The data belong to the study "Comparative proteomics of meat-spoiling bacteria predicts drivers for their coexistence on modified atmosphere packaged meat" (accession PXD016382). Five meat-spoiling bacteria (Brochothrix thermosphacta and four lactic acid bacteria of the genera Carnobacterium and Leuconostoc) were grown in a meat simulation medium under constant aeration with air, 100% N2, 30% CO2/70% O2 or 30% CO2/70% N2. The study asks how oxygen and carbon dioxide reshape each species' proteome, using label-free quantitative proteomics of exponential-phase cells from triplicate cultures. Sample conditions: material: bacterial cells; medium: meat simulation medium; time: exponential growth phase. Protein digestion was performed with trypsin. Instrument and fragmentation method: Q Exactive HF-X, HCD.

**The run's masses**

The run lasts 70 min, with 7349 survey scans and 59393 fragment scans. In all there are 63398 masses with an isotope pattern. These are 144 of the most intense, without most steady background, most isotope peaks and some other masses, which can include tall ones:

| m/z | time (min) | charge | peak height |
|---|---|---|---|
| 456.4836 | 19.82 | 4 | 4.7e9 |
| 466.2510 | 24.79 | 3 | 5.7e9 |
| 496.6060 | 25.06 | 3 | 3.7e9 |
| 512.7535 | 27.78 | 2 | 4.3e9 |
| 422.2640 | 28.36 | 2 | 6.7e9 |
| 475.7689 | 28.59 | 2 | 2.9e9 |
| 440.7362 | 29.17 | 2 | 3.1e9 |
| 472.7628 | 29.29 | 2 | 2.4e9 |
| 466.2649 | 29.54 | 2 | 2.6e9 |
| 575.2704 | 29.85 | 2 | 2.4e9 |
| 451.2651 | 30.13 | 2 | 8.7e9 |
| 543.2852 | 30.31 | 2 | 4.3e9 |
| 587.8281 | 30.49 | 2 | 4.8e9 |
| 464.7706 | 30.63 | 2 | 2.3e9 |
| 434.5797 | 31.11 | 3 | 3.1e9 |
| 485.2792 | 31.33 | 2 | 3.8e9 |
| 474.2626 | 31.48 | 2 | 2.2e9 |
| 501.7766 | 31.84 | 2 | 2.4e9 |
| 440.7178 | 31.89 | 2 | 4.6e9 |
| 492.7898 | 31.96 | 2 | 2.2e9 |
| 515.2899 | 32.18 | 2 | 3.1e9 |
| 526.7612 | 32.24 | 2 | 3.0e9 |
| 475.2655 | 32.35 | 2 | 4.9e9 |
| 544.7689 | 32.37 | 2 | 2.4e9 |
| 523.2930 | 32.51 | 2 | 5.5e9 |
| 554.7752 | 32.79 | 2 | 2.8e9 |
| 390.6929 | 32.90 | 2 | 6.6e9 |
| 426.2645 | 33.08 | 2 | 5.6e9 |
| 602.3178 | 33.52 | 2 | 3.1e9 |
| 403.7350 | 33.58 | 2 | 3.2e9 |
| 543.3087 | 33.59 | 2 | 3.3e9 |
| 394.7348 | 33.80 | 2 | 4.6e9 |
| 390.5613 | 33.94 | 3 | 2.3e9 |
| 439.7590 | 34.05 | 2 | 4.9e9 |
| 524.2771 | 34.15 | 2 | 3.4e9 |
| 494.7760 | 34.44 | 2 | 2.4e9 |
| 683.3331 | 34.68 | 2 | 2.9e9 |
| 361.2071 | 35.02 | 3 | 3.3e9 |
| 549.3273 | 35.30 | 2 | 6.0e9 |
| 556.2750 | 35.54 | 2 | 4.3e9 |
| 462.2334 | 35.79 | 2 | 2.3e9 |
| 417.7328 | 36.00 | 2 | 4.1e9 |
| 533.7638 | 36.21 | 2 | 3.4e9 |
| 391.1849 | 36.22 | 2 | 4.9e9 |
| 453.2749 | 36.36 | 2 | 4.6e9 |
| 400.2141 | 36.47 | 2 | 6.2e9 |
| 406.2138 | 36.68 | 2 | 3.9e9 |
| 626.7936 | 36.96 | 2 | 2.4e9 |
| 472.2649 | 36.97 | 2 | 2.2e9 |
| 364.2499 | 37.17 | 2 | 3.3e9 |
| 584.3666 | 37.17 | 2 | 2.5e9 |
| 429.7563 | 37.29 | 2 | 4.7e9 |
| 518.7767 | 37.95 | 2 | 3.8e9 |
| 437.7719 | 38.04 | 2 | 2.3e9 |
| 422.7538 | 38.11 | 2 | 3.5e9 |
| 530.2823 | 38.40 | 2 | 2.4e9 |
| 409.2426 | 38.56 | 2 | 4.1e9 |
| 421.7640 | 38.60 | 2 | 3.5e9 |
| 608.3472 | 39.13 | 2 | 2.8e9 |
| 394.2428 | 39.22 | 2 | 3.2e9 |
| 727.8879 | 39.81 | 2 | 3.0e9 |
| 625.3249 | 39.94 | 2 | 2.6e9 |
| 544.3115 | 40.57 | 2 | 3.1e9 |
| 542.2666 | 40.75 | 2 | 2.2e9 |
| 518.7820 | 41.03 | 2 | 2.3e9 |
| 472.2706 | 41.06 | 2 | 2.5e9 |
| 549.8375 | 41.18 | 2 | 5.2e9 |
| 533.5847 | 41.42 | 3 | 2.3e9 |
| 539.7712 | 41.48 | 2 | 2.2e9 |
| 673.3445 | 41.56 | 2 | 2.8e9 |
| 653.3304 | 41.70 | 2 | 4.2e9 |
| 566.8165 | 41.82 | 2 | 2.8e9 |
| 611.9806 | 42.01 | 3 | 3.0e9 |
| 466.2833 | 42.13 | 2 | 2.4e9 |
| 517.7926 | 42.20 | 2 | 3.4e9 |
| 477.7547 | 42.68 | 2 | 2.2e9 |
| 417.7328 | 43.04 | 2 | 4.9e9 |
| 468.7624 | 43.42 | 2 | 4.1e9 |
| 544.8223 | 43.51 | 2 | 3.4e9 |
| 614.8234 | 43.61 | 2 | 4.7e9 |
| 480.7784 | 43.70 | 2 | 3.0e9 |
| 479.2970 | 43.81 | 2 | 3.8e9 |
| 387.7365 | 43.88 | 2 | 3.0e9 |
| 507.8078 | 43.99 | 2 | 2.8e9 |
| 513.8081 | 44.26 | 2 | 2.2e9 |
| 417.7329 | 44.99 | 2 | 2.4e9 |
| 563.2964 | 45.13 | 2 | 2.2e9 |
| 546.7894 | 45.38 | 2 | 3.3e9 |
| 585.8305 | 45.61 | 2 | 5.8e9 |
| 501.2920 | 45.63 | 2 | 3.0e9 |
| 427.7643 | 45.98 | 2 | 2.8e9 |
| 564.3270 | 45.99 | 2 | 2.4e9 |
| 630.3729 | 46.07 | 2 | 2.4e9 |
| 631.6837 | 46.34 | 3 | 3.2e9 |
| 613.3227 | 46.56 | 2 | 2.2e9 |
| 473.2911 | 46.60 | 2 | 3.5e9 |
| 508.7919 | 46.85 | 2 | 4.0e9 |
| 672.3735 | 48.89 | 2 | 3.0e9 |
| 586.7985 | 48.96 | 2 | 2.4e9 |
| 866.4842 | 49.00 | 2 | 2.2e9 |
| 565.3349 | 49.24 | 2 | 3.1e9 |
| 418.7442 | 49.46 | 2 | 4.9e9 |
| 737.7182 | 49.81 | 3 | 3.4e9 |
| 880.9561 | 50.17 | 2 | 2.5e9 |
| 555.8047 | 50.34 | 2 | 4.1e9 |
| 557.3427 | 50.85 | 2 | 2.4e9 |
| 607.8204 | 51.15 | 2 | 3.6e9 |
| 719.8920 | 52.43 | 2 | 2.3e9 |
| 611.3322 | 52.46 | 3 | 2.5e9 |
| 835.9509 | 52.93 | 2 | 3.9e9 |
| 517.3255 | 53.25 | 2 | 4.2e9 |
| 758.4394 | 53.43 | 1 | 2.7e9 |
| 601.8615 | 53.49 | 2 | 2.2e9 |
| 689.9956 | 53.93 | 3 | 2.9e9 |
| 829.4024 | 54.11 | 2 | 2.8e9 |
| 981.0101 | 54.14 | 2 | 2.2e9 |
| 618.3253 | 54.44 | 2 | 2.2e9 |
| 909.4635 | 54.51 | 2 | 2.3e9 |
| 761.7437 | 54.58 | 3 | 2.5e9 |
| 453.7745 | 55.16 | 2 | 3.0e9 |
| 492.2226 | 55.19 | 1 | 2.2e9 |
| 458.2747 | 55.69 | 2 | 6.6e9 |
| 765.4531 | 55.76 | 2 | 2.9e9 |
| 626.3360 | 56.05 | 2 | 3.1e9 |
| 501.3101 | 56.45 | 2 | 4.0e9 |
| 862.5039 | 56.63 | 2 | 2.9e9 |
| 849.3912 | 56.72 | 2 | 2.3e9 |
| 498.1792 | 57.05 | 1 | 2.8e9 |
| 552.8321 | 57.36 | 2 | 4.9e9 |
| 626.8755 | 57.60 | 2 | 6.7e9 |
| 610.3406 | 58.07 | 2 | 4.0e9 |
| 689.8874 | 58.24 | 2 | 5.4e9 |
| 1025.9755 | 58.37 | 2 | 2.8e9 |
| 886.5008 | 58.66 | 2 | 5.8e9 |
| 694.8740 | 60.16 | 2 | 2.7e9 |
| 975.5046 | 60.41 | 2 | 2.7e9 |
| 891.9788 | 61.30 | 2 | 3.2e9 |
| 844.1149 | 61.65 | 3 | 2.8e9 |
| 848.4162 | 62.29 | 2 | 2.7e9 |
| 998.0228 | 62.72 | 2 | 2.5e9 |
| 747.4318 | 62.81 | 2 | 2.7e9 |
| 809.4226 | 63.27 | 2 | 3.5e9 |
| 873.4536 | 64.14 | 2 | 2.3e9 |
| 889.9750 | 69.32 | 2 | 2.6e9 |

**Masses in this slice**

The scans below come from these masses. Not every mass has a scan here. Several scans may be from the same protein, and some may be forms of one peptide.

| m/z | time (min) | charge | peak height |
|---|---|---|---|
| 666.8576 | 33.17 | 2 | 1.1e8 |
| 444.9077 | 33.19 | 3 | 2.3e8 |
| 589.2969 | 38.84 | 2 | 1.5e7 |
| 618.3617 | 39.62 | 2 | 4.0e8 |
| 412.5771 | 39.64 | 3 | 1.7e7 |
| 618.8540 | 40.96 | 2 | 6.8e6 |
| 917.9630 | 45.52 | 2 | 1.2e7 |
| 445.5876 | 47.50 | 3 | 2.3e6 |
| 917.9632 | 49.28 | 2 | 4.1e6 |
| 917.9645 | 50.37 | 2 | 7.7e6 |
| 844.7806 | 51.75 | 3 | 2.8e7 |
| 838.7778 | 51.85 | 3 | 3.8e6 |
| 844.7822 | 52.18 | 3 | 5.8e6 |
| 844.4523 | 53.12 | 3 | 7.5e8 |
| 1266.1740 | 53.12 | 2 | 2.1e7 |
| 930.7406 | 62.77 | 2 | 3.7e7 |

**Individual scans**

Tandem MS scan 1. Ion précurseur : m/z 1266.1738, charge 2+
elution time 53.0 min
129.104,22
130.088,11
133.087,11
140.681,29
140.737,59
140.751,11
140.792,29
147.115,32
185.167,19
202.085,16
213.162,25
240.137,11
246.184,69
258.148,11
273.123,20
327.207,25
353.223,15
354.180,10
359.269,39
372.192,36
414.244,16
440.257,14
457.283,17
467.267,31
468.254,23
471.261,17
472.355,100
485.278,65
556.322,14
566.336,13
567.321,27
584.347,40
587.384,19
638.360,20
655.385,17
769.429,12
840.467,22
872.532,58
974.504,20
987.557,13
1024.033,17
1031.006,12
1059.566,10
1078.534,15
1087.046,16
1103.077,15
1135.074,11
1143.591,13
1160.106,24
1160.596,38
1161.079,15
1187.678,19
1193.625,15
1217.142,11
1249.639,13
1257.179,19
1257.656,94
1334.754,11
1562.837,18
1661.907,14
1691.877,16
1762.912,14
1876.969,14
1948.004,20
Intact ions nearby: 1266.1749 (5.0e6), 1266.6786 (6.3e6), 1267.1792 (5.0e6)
Identified fragments: 129.104: y1-H2O+, 130.088: y1-NH3+, 147.115: y1+, 185.167: a2+, 202.085: internal-NS, 213.162: b2+, 240.137: internal-SAV-H2O, 246.184: y2+, 258.148: internal-SAV, 273.123: internal-NSA, 327.207: b3+, 359.269: y3+, 372.192: internal-NSAV, 414.244: b4+, 457.283: a5+, 467.267: b5-H2O+, 468.254: b5-NH3+, 472.355: y4+, 485.278: b5+, 566.336: b6-H2O+, 567.321: b6-NH3+, 584.347: b6+, 587.384: y5+, 638.360: b7-NH3+, 655.385: b7+, 769.429: b8+, 840.467: b9+, 872.532: y7+, 974.504: y17++, 987.557: y8+, 1024.033: y18++, 1059.566: y19++, 1078.534: b20-NH3++, 1087.046: b20++, 1103.077: y20++, 1135.074: b21-NH3++, 1143.591: b21++, 1160.106: y21++, 1187.678: y10+, 1257.179: prec-H2O++, 1257.656: prec-NH3++, 1334.754: y11+, 1562.837: y13+, 1691.877: y14+, 1762.912: y15+, 1876.969: y16+, 1948.004: y17+
Best hit: VLNSAVANAENNFSLDREDLIVK - 99%

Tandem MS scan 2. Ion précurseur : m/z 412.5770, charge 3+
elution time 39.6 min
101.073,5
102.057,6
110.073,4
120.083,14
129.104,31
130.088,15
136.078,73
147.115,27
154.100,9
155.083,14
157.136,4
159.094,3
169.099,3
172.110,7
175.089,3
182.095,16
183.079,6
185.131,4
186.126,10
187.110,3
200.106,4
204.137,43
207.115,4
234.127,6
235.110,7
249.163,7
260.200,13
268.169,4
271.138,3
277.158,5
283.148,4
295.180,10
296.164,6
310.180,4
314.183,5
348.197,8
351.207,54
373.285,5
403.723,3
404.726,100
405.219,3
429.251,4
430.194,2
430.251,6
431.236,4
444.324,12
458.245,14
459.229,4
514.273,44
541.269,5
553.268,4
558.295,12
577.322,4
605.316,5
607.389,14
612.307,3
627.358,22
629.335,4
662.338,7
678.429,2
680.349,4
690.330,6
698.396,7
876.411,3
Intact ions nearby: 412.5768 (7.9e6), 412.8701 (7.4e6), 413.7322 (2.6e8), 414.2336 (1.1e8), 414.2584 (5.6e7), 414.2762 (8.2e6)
Identified fragments: 102.057: Imm-E, 129.104: y1-H2O+, 130.088: y1-NH3+, 136.078: Imm-Y, 147.115: y1+, 260.200: y2+, 271.138: b5-NH3++, 348.197: internal-YAI, 373.285: y3+, 429.251: b4+, 444.324: y4+, 541.269: b5-NH3+, 558.295: b5+, 607.389: y5+, 612.307: b6-NH3+, 629.335: b6+, 678.429: y6+
Best hit: KSVNEAYAILK - 99%

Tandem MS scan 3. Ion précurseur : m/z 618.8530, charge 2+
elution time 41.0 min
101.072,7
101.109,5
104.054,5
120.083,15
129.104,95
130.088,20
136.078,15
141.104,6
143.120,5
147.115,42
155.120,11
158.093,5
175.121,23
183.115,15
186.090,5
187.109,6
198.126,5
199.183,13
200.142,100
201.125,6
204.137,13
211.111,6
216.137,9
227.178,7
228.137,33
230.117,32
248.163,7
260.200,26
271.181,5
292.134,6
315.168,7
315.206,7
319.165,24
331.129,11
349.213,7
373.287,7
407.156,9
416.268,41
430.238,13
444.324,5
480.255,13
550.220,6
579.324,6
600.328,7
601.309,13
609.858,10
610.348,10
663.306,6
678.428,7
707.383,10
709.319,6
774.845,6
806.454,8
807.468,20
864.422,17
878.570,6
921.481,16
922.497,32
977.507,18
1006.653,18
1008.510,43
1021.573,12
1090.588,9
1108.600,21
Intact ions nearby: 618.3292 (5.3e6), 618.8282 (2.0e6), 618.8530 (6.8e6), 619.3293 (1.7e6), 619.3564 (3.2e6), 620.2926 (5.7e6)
Compared with scan 2, this peptide measures about 0.98 Da heavier. Shared peaks include that scan's y1+, y2+, y3+, y4+ and y6+. Shifted by that mass: that scan's b4+ to 430.238.
Identified fragments: 101.109: a1+, 129.104: y1-H2O+, 130.088: y1-NH3+, 136.078: Imm-Y, 147.115: y1+, 198.126: b2-H2O+, 216.137: b2+, 260.200: y2+, 315.206: b3+, 373.287: y3+, 430.238: b4+, 444.324: y4+, 480.255: b9-H2O++, 610.348: prec-NH3++, 678.428: y6+, 807.468: y7+, 864.422: b8+, 922.497: y8+, 977.507: b9+, 1021.573: y9+, 1090.588: b10+, 1108.600: y10+
Best hit: KSVN(deam)EAYAILK - 99%

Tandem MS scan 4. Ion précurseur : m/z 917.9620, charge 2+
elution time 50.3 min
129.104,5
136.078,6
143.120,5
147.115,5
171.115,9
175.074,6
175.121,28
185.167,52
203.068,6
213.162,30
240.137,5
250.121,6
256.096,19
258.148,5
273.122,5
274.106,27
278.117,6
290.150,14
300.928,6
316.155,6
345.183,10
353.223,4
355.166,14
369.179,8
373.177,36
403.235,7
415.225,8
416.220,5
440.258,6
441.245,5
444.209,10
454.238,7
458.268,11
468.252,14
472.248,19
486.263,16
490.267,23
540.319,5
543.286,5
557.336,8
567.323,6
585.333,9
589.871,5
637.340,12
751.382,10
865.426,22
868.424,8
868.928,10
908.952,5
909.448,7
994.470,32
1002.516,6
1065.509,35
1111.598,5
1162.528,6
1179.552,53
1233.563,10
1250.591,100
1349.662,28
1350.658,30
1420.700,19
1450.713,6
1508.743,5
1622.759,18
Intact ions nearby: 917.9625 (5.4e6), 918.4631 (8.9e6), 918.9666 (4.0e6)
Identified fragments: 143.120: internal-AV-CO, 171.115: internal-AV, 175.074: internal-N(deam)S-CO, 175.121: y1+, 185.167: a2+, 203.068: internal-N(deam)S, 213.162: b2+, 240.137: internal-SAV-H2O, 256.096: internal-N(deam)SA-H2O, 258.148: internal-SAV, 273.122: y2-NH3+, 274.106: internal-N(deam)SA, 290.150: y2+, 316.155: internal-LN(deam)S, 373.177: internal-N(deam)SAV, 403.235: y3+, 415.225: b4+, 458.268: a5+, 468.252: b5-H2O+, 486.263: b5+, 490.267: y4+, 557.336: a6+, 567.323: b6-H2O+, 585.333: b6+, 637.340: y5+, 751.382: y6+, 865.426: y7+, 868.424: y16++, 868.928: y16++ isotope, 908.952: prec-H2O++, 909.448: prec-NH3++, 994.470: y8+, 1065.509: y9+, 1162.528: y10-NH3+, 1179.552: y10+, 1233.563: y11-NH3+, 1250.591: y11+, 1349.662: y12+, 1350.658: y12+ isotope, 1420.700: y13+, 1622.759: y15+
Best hit: VLN(deam)SAVANAENNFSLDR - 98%

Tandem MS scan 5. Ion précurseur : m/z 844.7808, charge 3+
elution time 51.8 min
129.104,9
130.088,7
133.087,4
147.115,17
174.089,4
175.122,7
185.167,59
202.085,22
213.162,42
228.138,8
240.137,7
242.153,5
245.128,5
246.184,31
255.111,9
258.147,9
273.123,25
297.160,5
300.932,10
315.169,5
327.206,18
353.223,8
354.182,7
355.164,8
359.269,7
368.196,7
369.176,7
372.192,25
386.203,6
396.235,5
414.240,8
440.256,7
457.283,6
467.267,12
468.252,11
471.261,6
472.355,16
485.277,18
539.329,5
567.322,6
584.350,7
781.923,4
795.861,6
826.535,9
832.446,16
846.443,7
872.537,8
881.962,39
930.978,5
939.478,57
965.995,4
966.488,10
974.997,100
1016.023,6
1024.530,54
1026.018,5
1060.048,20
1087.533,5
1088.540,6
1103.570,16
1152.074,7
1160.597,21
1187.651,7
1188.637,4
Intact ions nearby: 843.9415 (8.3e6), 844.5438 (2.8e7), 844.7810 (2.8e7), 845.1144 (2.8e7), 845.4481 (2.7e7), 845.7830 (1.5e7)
Against scan 1, the neutral mass is about 0.99 Da heavier. Recurring here: that scan's b4+, b5+, b6+, y1+, y2+, y3+, y4+ and y7+. Shifted by that mass, divided by the ion's charge: that scan's b20++ to 1087.533, y17++ to 974.997, y18++ to 1024.530, y19++ to 1060.048, y20++ to 1103.570.
Identified fragments: 129.104: y1-H2O+, 130.088: y1-NH3+, 147.115: y1+, 174.089: internal-NS-CO, 185.167: a2+, 202.085: internal-NS, 213.162: b2+, 228.138: internal-LN, 240.137: internal-SAV-H2O, 242.153: internal-AVA, 246.184: y2+, 255.111: internal-NSA-H2O, 258.147: internal-SAV, 273.123: internal-NSA, 297.160: internal-LNS-H2O, 315.169: internal-LNS, 327.206: b3+, 359.269: y3+, 372.192: internal-NSAV, 414.240: b4+, 457.283: a5+, 467.267: b5-H2O+, 468.252: b5-NH3+, 472.355: y4+, 485.277: b5+, 567.322: b6-NH3+, 584.350: b6+, 781.923: y13++, 846.443: y14++, 872.537: y7+, 881.962: y15++, 939.478: y16++, 965.995: y17-H2O++, 966.488: y17-NH3++, 974.997: y17++, 1016.023: y18-NH3++, 1024.530: y18++, 1060.048: y19++, 1087.533: b20++, 1103.570: y20++, 1152.074: y21-NH3++, 1160.597: y21++
Best hit: VLNSAVAN(deam)AENNFSLDREDLIVK - 99%

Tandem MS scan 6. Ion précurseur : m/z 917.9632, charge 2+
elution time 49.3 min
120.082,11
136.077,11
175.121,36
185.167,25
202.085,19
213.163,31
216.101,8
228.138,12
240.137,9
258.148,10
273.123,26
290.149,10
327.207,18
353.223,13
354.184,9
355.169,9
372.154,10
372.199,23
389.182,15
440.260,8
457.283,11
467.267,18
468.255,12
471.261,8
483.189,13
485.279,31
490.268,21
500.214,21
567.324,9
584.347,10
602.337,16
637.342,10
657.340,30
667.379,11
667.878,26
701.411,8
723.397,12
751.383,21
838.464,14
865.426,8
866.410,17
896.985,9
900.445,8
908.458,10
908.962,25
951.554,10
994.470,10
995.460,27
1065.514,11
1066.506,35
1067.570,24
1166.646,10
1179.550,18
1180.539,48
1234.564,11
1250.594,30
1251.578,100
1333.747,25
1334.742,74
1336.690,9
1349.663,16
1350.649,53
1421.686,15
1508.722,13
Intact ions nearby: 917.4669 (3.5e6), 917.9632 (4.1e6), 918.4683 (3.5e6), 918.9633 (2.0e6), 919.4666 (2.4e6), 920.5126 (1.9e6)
The same precursor as scan 4. A modification may sit on another residue here, which would move the fragments between the two sites. The peaks in common include that scan's b2+, y1+, y2+, y4+, y5+ and y6+.
Identified fragments: 120.082: Imm-F, 175.121: y1+, 185.167: a2+, 202.085: internal-NS, 213.163: b2+, 228.138: internal-LN, 240.137: internal-SAV-H2O, 258.148: internal-SAV, 273.123: y2-NH3+, 290.149: y2+, 327.207: b3+, 457.283: a5+, 467.267: b5-H2O+, 468.255: b5-NH3+, 485.279: b5+, 490.268: y4+, 567.324: b6-NH3+, 584.347: b6+, 637.342: y5+, 751.383: y6+, 866.410: y7+, 908.962: prec-H2O++, 995.460: y8+, 1180.539: y10+, 1251.578: y11+, 1350.649: y12+, 1421.686: y13+, 1508.722: y14+
Best hit: VLNSAVANAEN(deam)NFSLDR - 80%; alternatively VLNSAVAN(deam)AENNFSLDR - 15%
The doubt is over which residue is modified.

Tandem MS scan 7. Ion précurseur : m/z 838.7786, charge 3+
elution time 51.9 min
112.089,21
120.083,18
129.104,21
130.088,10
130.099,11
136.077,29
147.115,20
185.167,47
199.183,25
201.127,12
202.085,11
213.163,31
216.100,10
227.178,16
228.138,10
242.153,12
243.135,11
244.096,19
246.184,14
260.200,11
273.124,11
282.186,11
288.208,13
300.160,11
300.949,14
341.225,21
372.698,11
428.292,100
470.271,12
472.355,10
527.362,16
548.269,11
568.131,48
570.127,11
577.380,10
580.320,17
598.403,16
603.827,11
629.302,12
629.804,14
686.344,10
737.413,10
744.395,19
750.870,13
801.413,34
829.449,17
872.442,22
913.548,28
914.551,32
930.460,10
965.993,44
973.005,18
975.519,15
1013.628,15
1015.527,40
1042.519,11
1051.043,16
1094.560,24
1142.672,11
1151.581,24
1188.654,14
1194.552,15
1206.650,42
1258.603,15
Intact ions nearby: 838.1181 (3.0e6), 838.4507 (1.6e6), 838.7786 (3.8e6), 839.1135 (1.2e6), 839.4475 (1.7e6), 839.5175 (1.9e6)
Identified fragments: 112.089: Imm-R-NH3, 120.083: Imm-F, 129.104: y1-H2O+, 130.088: y1-NH3+, 147.115: y1+, 185.167: a2+, 213.163: b2+, 242.153: internal-AVA, 246.184: y2+, 273.124: internal-NSA, 472.355: y4+, 965.993: y17++, 1015.527: y18++, 1042.519: y19-NH3++, 1051.043: y19++, 1094.560: y20++, 1151.581: y21++
Best hit: VLNSAVAN(-nh3)AENNFSLDREDLIVK - 10%; alternatively VLNSAVANAEN(-nh3)NFSLDREDLIVK - 10%; alternatively VLNSAVANAENN(-nh3)FSLDREDLIVK - 10%; alternatively anything else - 70%
The doubt is over which residue is modified.

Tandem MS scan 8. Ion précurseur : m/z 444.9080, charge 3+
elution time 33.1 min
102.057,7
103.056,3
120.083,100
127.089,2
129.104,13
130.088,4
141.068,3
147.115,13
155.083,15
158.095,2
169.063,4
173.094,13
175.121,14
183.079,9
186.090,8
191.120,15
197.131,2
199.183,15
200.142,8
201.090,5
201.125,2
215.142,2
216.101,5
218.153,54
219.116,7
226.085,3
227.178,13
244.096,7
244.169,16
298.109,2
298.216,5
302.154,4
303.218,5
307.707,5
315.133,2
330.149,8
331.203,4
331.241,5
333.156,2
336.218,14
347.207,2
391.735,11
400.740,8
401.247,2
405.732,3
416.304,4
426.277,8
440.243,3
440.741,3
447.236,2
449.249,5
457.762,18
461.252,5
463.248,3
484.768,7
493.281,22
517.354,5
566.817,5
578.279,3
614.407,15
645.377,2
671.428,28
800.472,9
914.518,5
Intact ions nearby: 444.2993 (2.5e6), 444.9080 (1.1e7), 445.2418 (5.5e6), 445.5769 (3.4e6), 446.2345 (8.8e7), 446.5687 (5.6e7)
Identified fragments: 102.057: a1+, 120.083: Imm-F, 127.089: internal-GP-CO, 155.083: internal-GP, 158.095: y1-NH3+, 173.094: a2+, 175.121: y1+, 183.079: b2-H2O+, 186.090: internal-AN, 191.120: internal-AF-CO, 197.131: internal-TL-H2O, 200.142: y3-NH3++, 201.090: b2+, 215.142: internal-TL, 216.101: internal-NE-CO, 219.116: internal-AF, 226.085: internal-NE-H2O, 244.096: internal-NE, 303.218: y2+, 307.707: y5++, 315.133: internal-ANE, 330.149: b3-H2O+, 336.218: y6++, 391.735: y7-H2O++, 400.740: y7++, 416.304: y3+, 449.249: y8-NH3++, 457.762: y8++, 484.768: y9-NH3++, 493.281: y9++, 517.354: y4+, 566.817: y10++, 614.407: y5+, 671.428: y6+, 800.472: y7+, 914.518: y8+
Best hit: EAFANEGPTLKR - 99%

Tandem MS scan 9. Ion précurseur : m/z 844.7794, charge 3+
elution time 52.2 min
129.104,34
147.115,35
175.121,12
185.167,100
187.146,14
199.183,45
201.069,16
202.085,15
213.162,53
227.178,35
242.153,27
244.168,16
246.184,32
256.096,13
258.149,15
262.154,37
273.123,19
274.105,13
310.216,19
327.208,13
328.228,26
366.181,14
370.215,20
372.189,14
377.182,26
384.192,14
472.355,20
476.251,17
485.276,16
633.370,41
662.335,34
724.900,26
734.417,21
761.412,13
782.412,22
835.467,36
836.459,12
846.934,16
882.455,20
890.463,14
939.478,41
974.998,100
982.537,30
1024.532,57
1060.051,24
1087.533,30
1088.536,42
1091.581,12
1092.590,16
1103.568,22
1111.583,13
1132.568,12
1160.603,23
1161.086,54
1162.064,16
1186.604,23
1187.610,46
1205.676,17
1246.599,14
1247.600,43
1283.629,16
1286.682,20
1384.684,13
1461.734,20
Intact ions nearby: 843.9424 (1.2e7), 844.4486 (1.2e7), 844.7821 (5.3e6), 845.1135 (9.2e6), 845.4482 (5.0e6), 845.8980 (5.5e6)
Same precursor as scan 5 and at about the same time. A modification may sit on another residue here, which would move the fragments between the two sites. The peaks in common include that scan's y1+, y2+, y4+, y16++, y17++, y18++, y19++ and y20++.
Identified fragments: 129.104: y1-H2O+, 147.115: y1+, 185.167: a2+, 213.162: b2+, 242.153: internal-AVA, 246.184: y2+, 258.149: internal-SAV, 273.123: internal-NSA, 327.208: b3+, 472.355: y4+, 485.276: b5+, 724.900: y12++, 782.412: y13++, 846.934: y14++, 882.455: y15++, 939.478: y16++, 974.998: y17++, 1024.532: y18++, 1060.051: y19++, 1087.533: b20++, 1103.568: y20++
Best hit: VLNSAVANAEN(deam)NFSLDREDLIVK - 90%; alternatively VLNSAVANAENN(deam)FSLDREDLIVK - 5%
The doubt is over which residue is modified.

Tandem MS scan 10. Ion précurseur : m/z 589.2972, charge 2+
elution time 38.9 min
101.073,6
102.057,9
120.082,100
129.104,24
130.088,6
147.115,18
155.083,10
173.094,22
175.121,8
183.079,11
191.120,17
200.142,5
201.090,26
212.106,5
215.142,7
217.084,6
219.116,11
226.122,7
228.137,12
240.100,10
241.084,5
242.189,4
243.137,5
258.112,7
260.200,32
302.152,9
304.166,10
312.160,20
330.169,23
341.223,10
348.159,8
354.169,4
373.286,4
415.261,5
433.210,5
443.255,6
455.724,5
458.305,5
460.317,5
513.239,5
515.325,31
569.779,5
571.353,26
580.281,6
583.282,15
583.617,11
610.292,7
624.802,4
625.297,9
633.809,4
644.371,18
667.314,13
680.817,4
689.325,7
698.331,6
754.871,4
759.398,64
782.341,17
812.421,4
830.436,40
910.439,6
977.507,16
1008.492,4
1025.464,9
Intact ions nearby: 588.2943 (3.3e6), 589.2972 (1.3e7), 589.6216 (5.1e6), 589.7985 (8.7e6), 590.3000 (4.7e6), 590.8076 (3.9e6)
Identified fragments: 102.057: a1+, 120.082: Imm-F, 129.104: y1-H2O+, 130.088: y1-NH3+, 147.115: y1+, 155.083: internal-GP, 173.094: a2+, 183.079: b2-H2O+, 191.120: internal-AF-CO, 201.090: b2+, 215.142: internal-TL, 219.116: internal-AF, 242.189: y2-H2O+, 260.200: y2+, 348.159: b3+, 458.305: y4+, 515.325: y5+, 644.371: y6+, 759.398: y7+, 812.421: y8-H2O+, 830.436: y8+, 977.507: y9+
Best hit: EAFAN(deam)EGPTLK - 99%

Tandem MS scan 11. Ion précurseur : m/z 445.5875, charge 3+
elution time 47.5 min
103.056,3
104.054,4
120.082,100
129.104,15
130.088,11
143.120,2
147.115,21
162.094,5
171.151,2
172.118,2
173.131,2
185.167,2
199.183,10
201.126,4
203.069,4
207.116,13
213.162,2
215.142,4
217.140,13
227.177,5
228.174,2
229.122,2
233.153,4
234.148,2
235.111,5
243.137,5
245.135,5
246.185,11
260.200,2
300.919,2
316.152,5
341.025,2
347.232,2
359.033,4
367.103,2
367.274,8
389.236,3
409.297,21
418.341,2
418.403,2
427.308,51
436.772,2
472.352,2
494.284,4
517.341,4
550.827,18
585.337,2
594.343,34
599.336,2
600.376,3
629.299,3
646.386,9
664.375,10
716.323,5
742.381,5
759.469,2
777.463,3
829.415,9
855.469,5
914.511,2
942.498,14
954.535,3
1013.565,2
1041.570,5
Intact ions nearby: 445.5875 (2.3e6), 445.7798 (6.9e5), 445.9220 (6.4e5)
Compared with scan 1, this peptide measures about 1196.59 Da lighter. Shared peaks include that scan's y1+, y2+ and y4+.
Identified fragments: 120.082: Imm-F, 129.104: y1-H2O+, 130.088: y1-NH3+, 147.115: y1+, 173.131: internal-SL-CO, 185.167: internal-IV-CO, 199.183: internal-LI-CO, 201.126: internal-SL, 207.116: a2+, 213.162: internal-IV, 227.177: internal-LI, 228.174: y2-H2O+, 229.122: internal-LD, 235.111: b2+, 246.185: y2+, 316.152: internal-SLD, 436.772: y7++, 472.352: y4+, 494.284: y8++, 550.827: y9++, 585.337: y10-H2O++, 594.343: y10++
Best hit: FSLDREDLIVK - 99%

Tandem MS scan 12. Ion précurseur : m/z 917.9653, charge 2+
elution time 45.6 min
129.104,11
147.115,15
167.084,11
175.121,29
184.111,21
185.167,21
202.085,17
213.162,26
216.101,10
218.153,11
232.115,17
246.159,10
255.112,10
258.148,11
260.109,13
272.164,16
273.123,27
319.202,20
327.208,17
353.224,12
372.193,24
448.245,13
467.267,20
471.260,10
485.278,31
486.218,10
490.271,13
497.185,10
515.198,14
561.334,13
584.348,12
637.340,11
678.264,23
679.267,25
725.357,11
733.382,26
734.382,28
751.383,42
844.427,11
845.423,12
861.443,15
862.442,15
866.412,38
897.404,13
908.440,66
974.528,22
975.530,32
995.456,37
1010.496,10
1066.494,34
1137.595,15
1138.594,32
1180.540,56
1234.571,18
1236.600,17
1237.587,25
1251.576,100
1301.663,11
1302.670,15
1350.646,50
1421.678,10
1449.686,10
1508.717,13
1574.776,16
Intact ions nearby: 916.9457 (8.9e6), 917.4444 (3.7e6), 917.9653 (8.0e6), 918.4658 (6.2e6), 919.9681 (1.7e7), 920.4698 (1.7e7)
The same precursor as scan 4, but 5 min earlier. A modification may sit on another residue here, which would move the fragments between the two sites. Recurring here: scan 4's b2+, y1+, y4+, y5+ and y6+.
Identified fragments: 175.121: y1+, 185.167: a2+, 202.085: internal-NS, 213.162: b2+, 258.148: internal-SAV, 273.123: y2-NH3+, 327.208: b3+, 372.193: internal-NSAV, 467.267: b5-H2O+, 485.278: b5+, 490.271: y4+, 584.348: b6+, 637.340: y5+, 751.383: y6+, 866.412: y7+, 995.456: y8+, 1066.494: y9+, 1180.540: y10+, 1251.576: y11+, 1350.646: y12+, 1421.678: y13+, 1508.717: y14+
Best hit: VLNSAVANAEN(deam)NFSLDR - 98%

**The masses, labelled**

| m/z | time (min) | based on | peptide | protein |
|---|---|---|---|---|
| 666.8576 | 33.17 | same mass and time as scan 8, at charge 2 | EAFANEGPTLKR | rplV |
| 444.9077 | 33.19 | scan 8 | EAFANEGPTLKR | rplV |
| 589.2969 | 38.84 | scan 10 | EAFAN(deam)EGPTLK | rplV |
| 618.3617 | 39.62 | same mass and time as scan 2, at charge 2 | KSVNEAYAILK | rplV |
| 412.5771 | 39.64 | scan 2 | KSVNEAYAILK | rplV |
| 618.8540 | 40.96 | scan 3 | KSVN(deam)EAYAILK | rplV |
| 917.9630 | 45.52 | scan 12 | VLNSAVANAEN(deam)NFSLDR | rplV |
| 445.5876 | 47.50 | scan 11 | FSLDREDLIVK | rplV |
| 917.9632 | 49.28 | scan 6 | VLNSAVANAEN(deam)NFSLDR (site uncertain) | rplV |
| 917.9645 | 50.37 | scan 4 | VLN(deam)SAVANAENNFSLDR | rplV |
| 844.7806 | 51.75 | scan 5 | VLNSAVAN(deam)AENNFSLDREDLIVK | rplV |
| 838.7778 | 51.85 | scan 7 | VLNSAVAN(-nh3)AENNFSLDREDLIVK (only a guess) | rplV, if the peptide is right |
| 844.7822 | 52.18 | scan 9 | VLNSAVANAEN(deam)NFSLDREDLIVK (site uncertain) | rplV |
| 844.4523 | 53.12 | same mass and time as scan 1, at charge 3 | VLNSAVANAENNFSLDREDLIVK | rplV |
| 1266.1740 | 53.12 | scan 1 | VLNSAVANAENNFSLDREDLIVK | rplV |
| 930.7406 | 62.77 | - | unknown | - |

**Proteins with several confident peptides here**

- Scans 1, 2, 3, 4, 5, 6, 8, 9, 10, 11 and 12: 6 peptides of Large ribosomal subunit protein uL22 (rplV, A0A9Q3SUR0). These scans cover residues 32-42 and 55-89 of its 118 residues. Scan 7 may belong here too.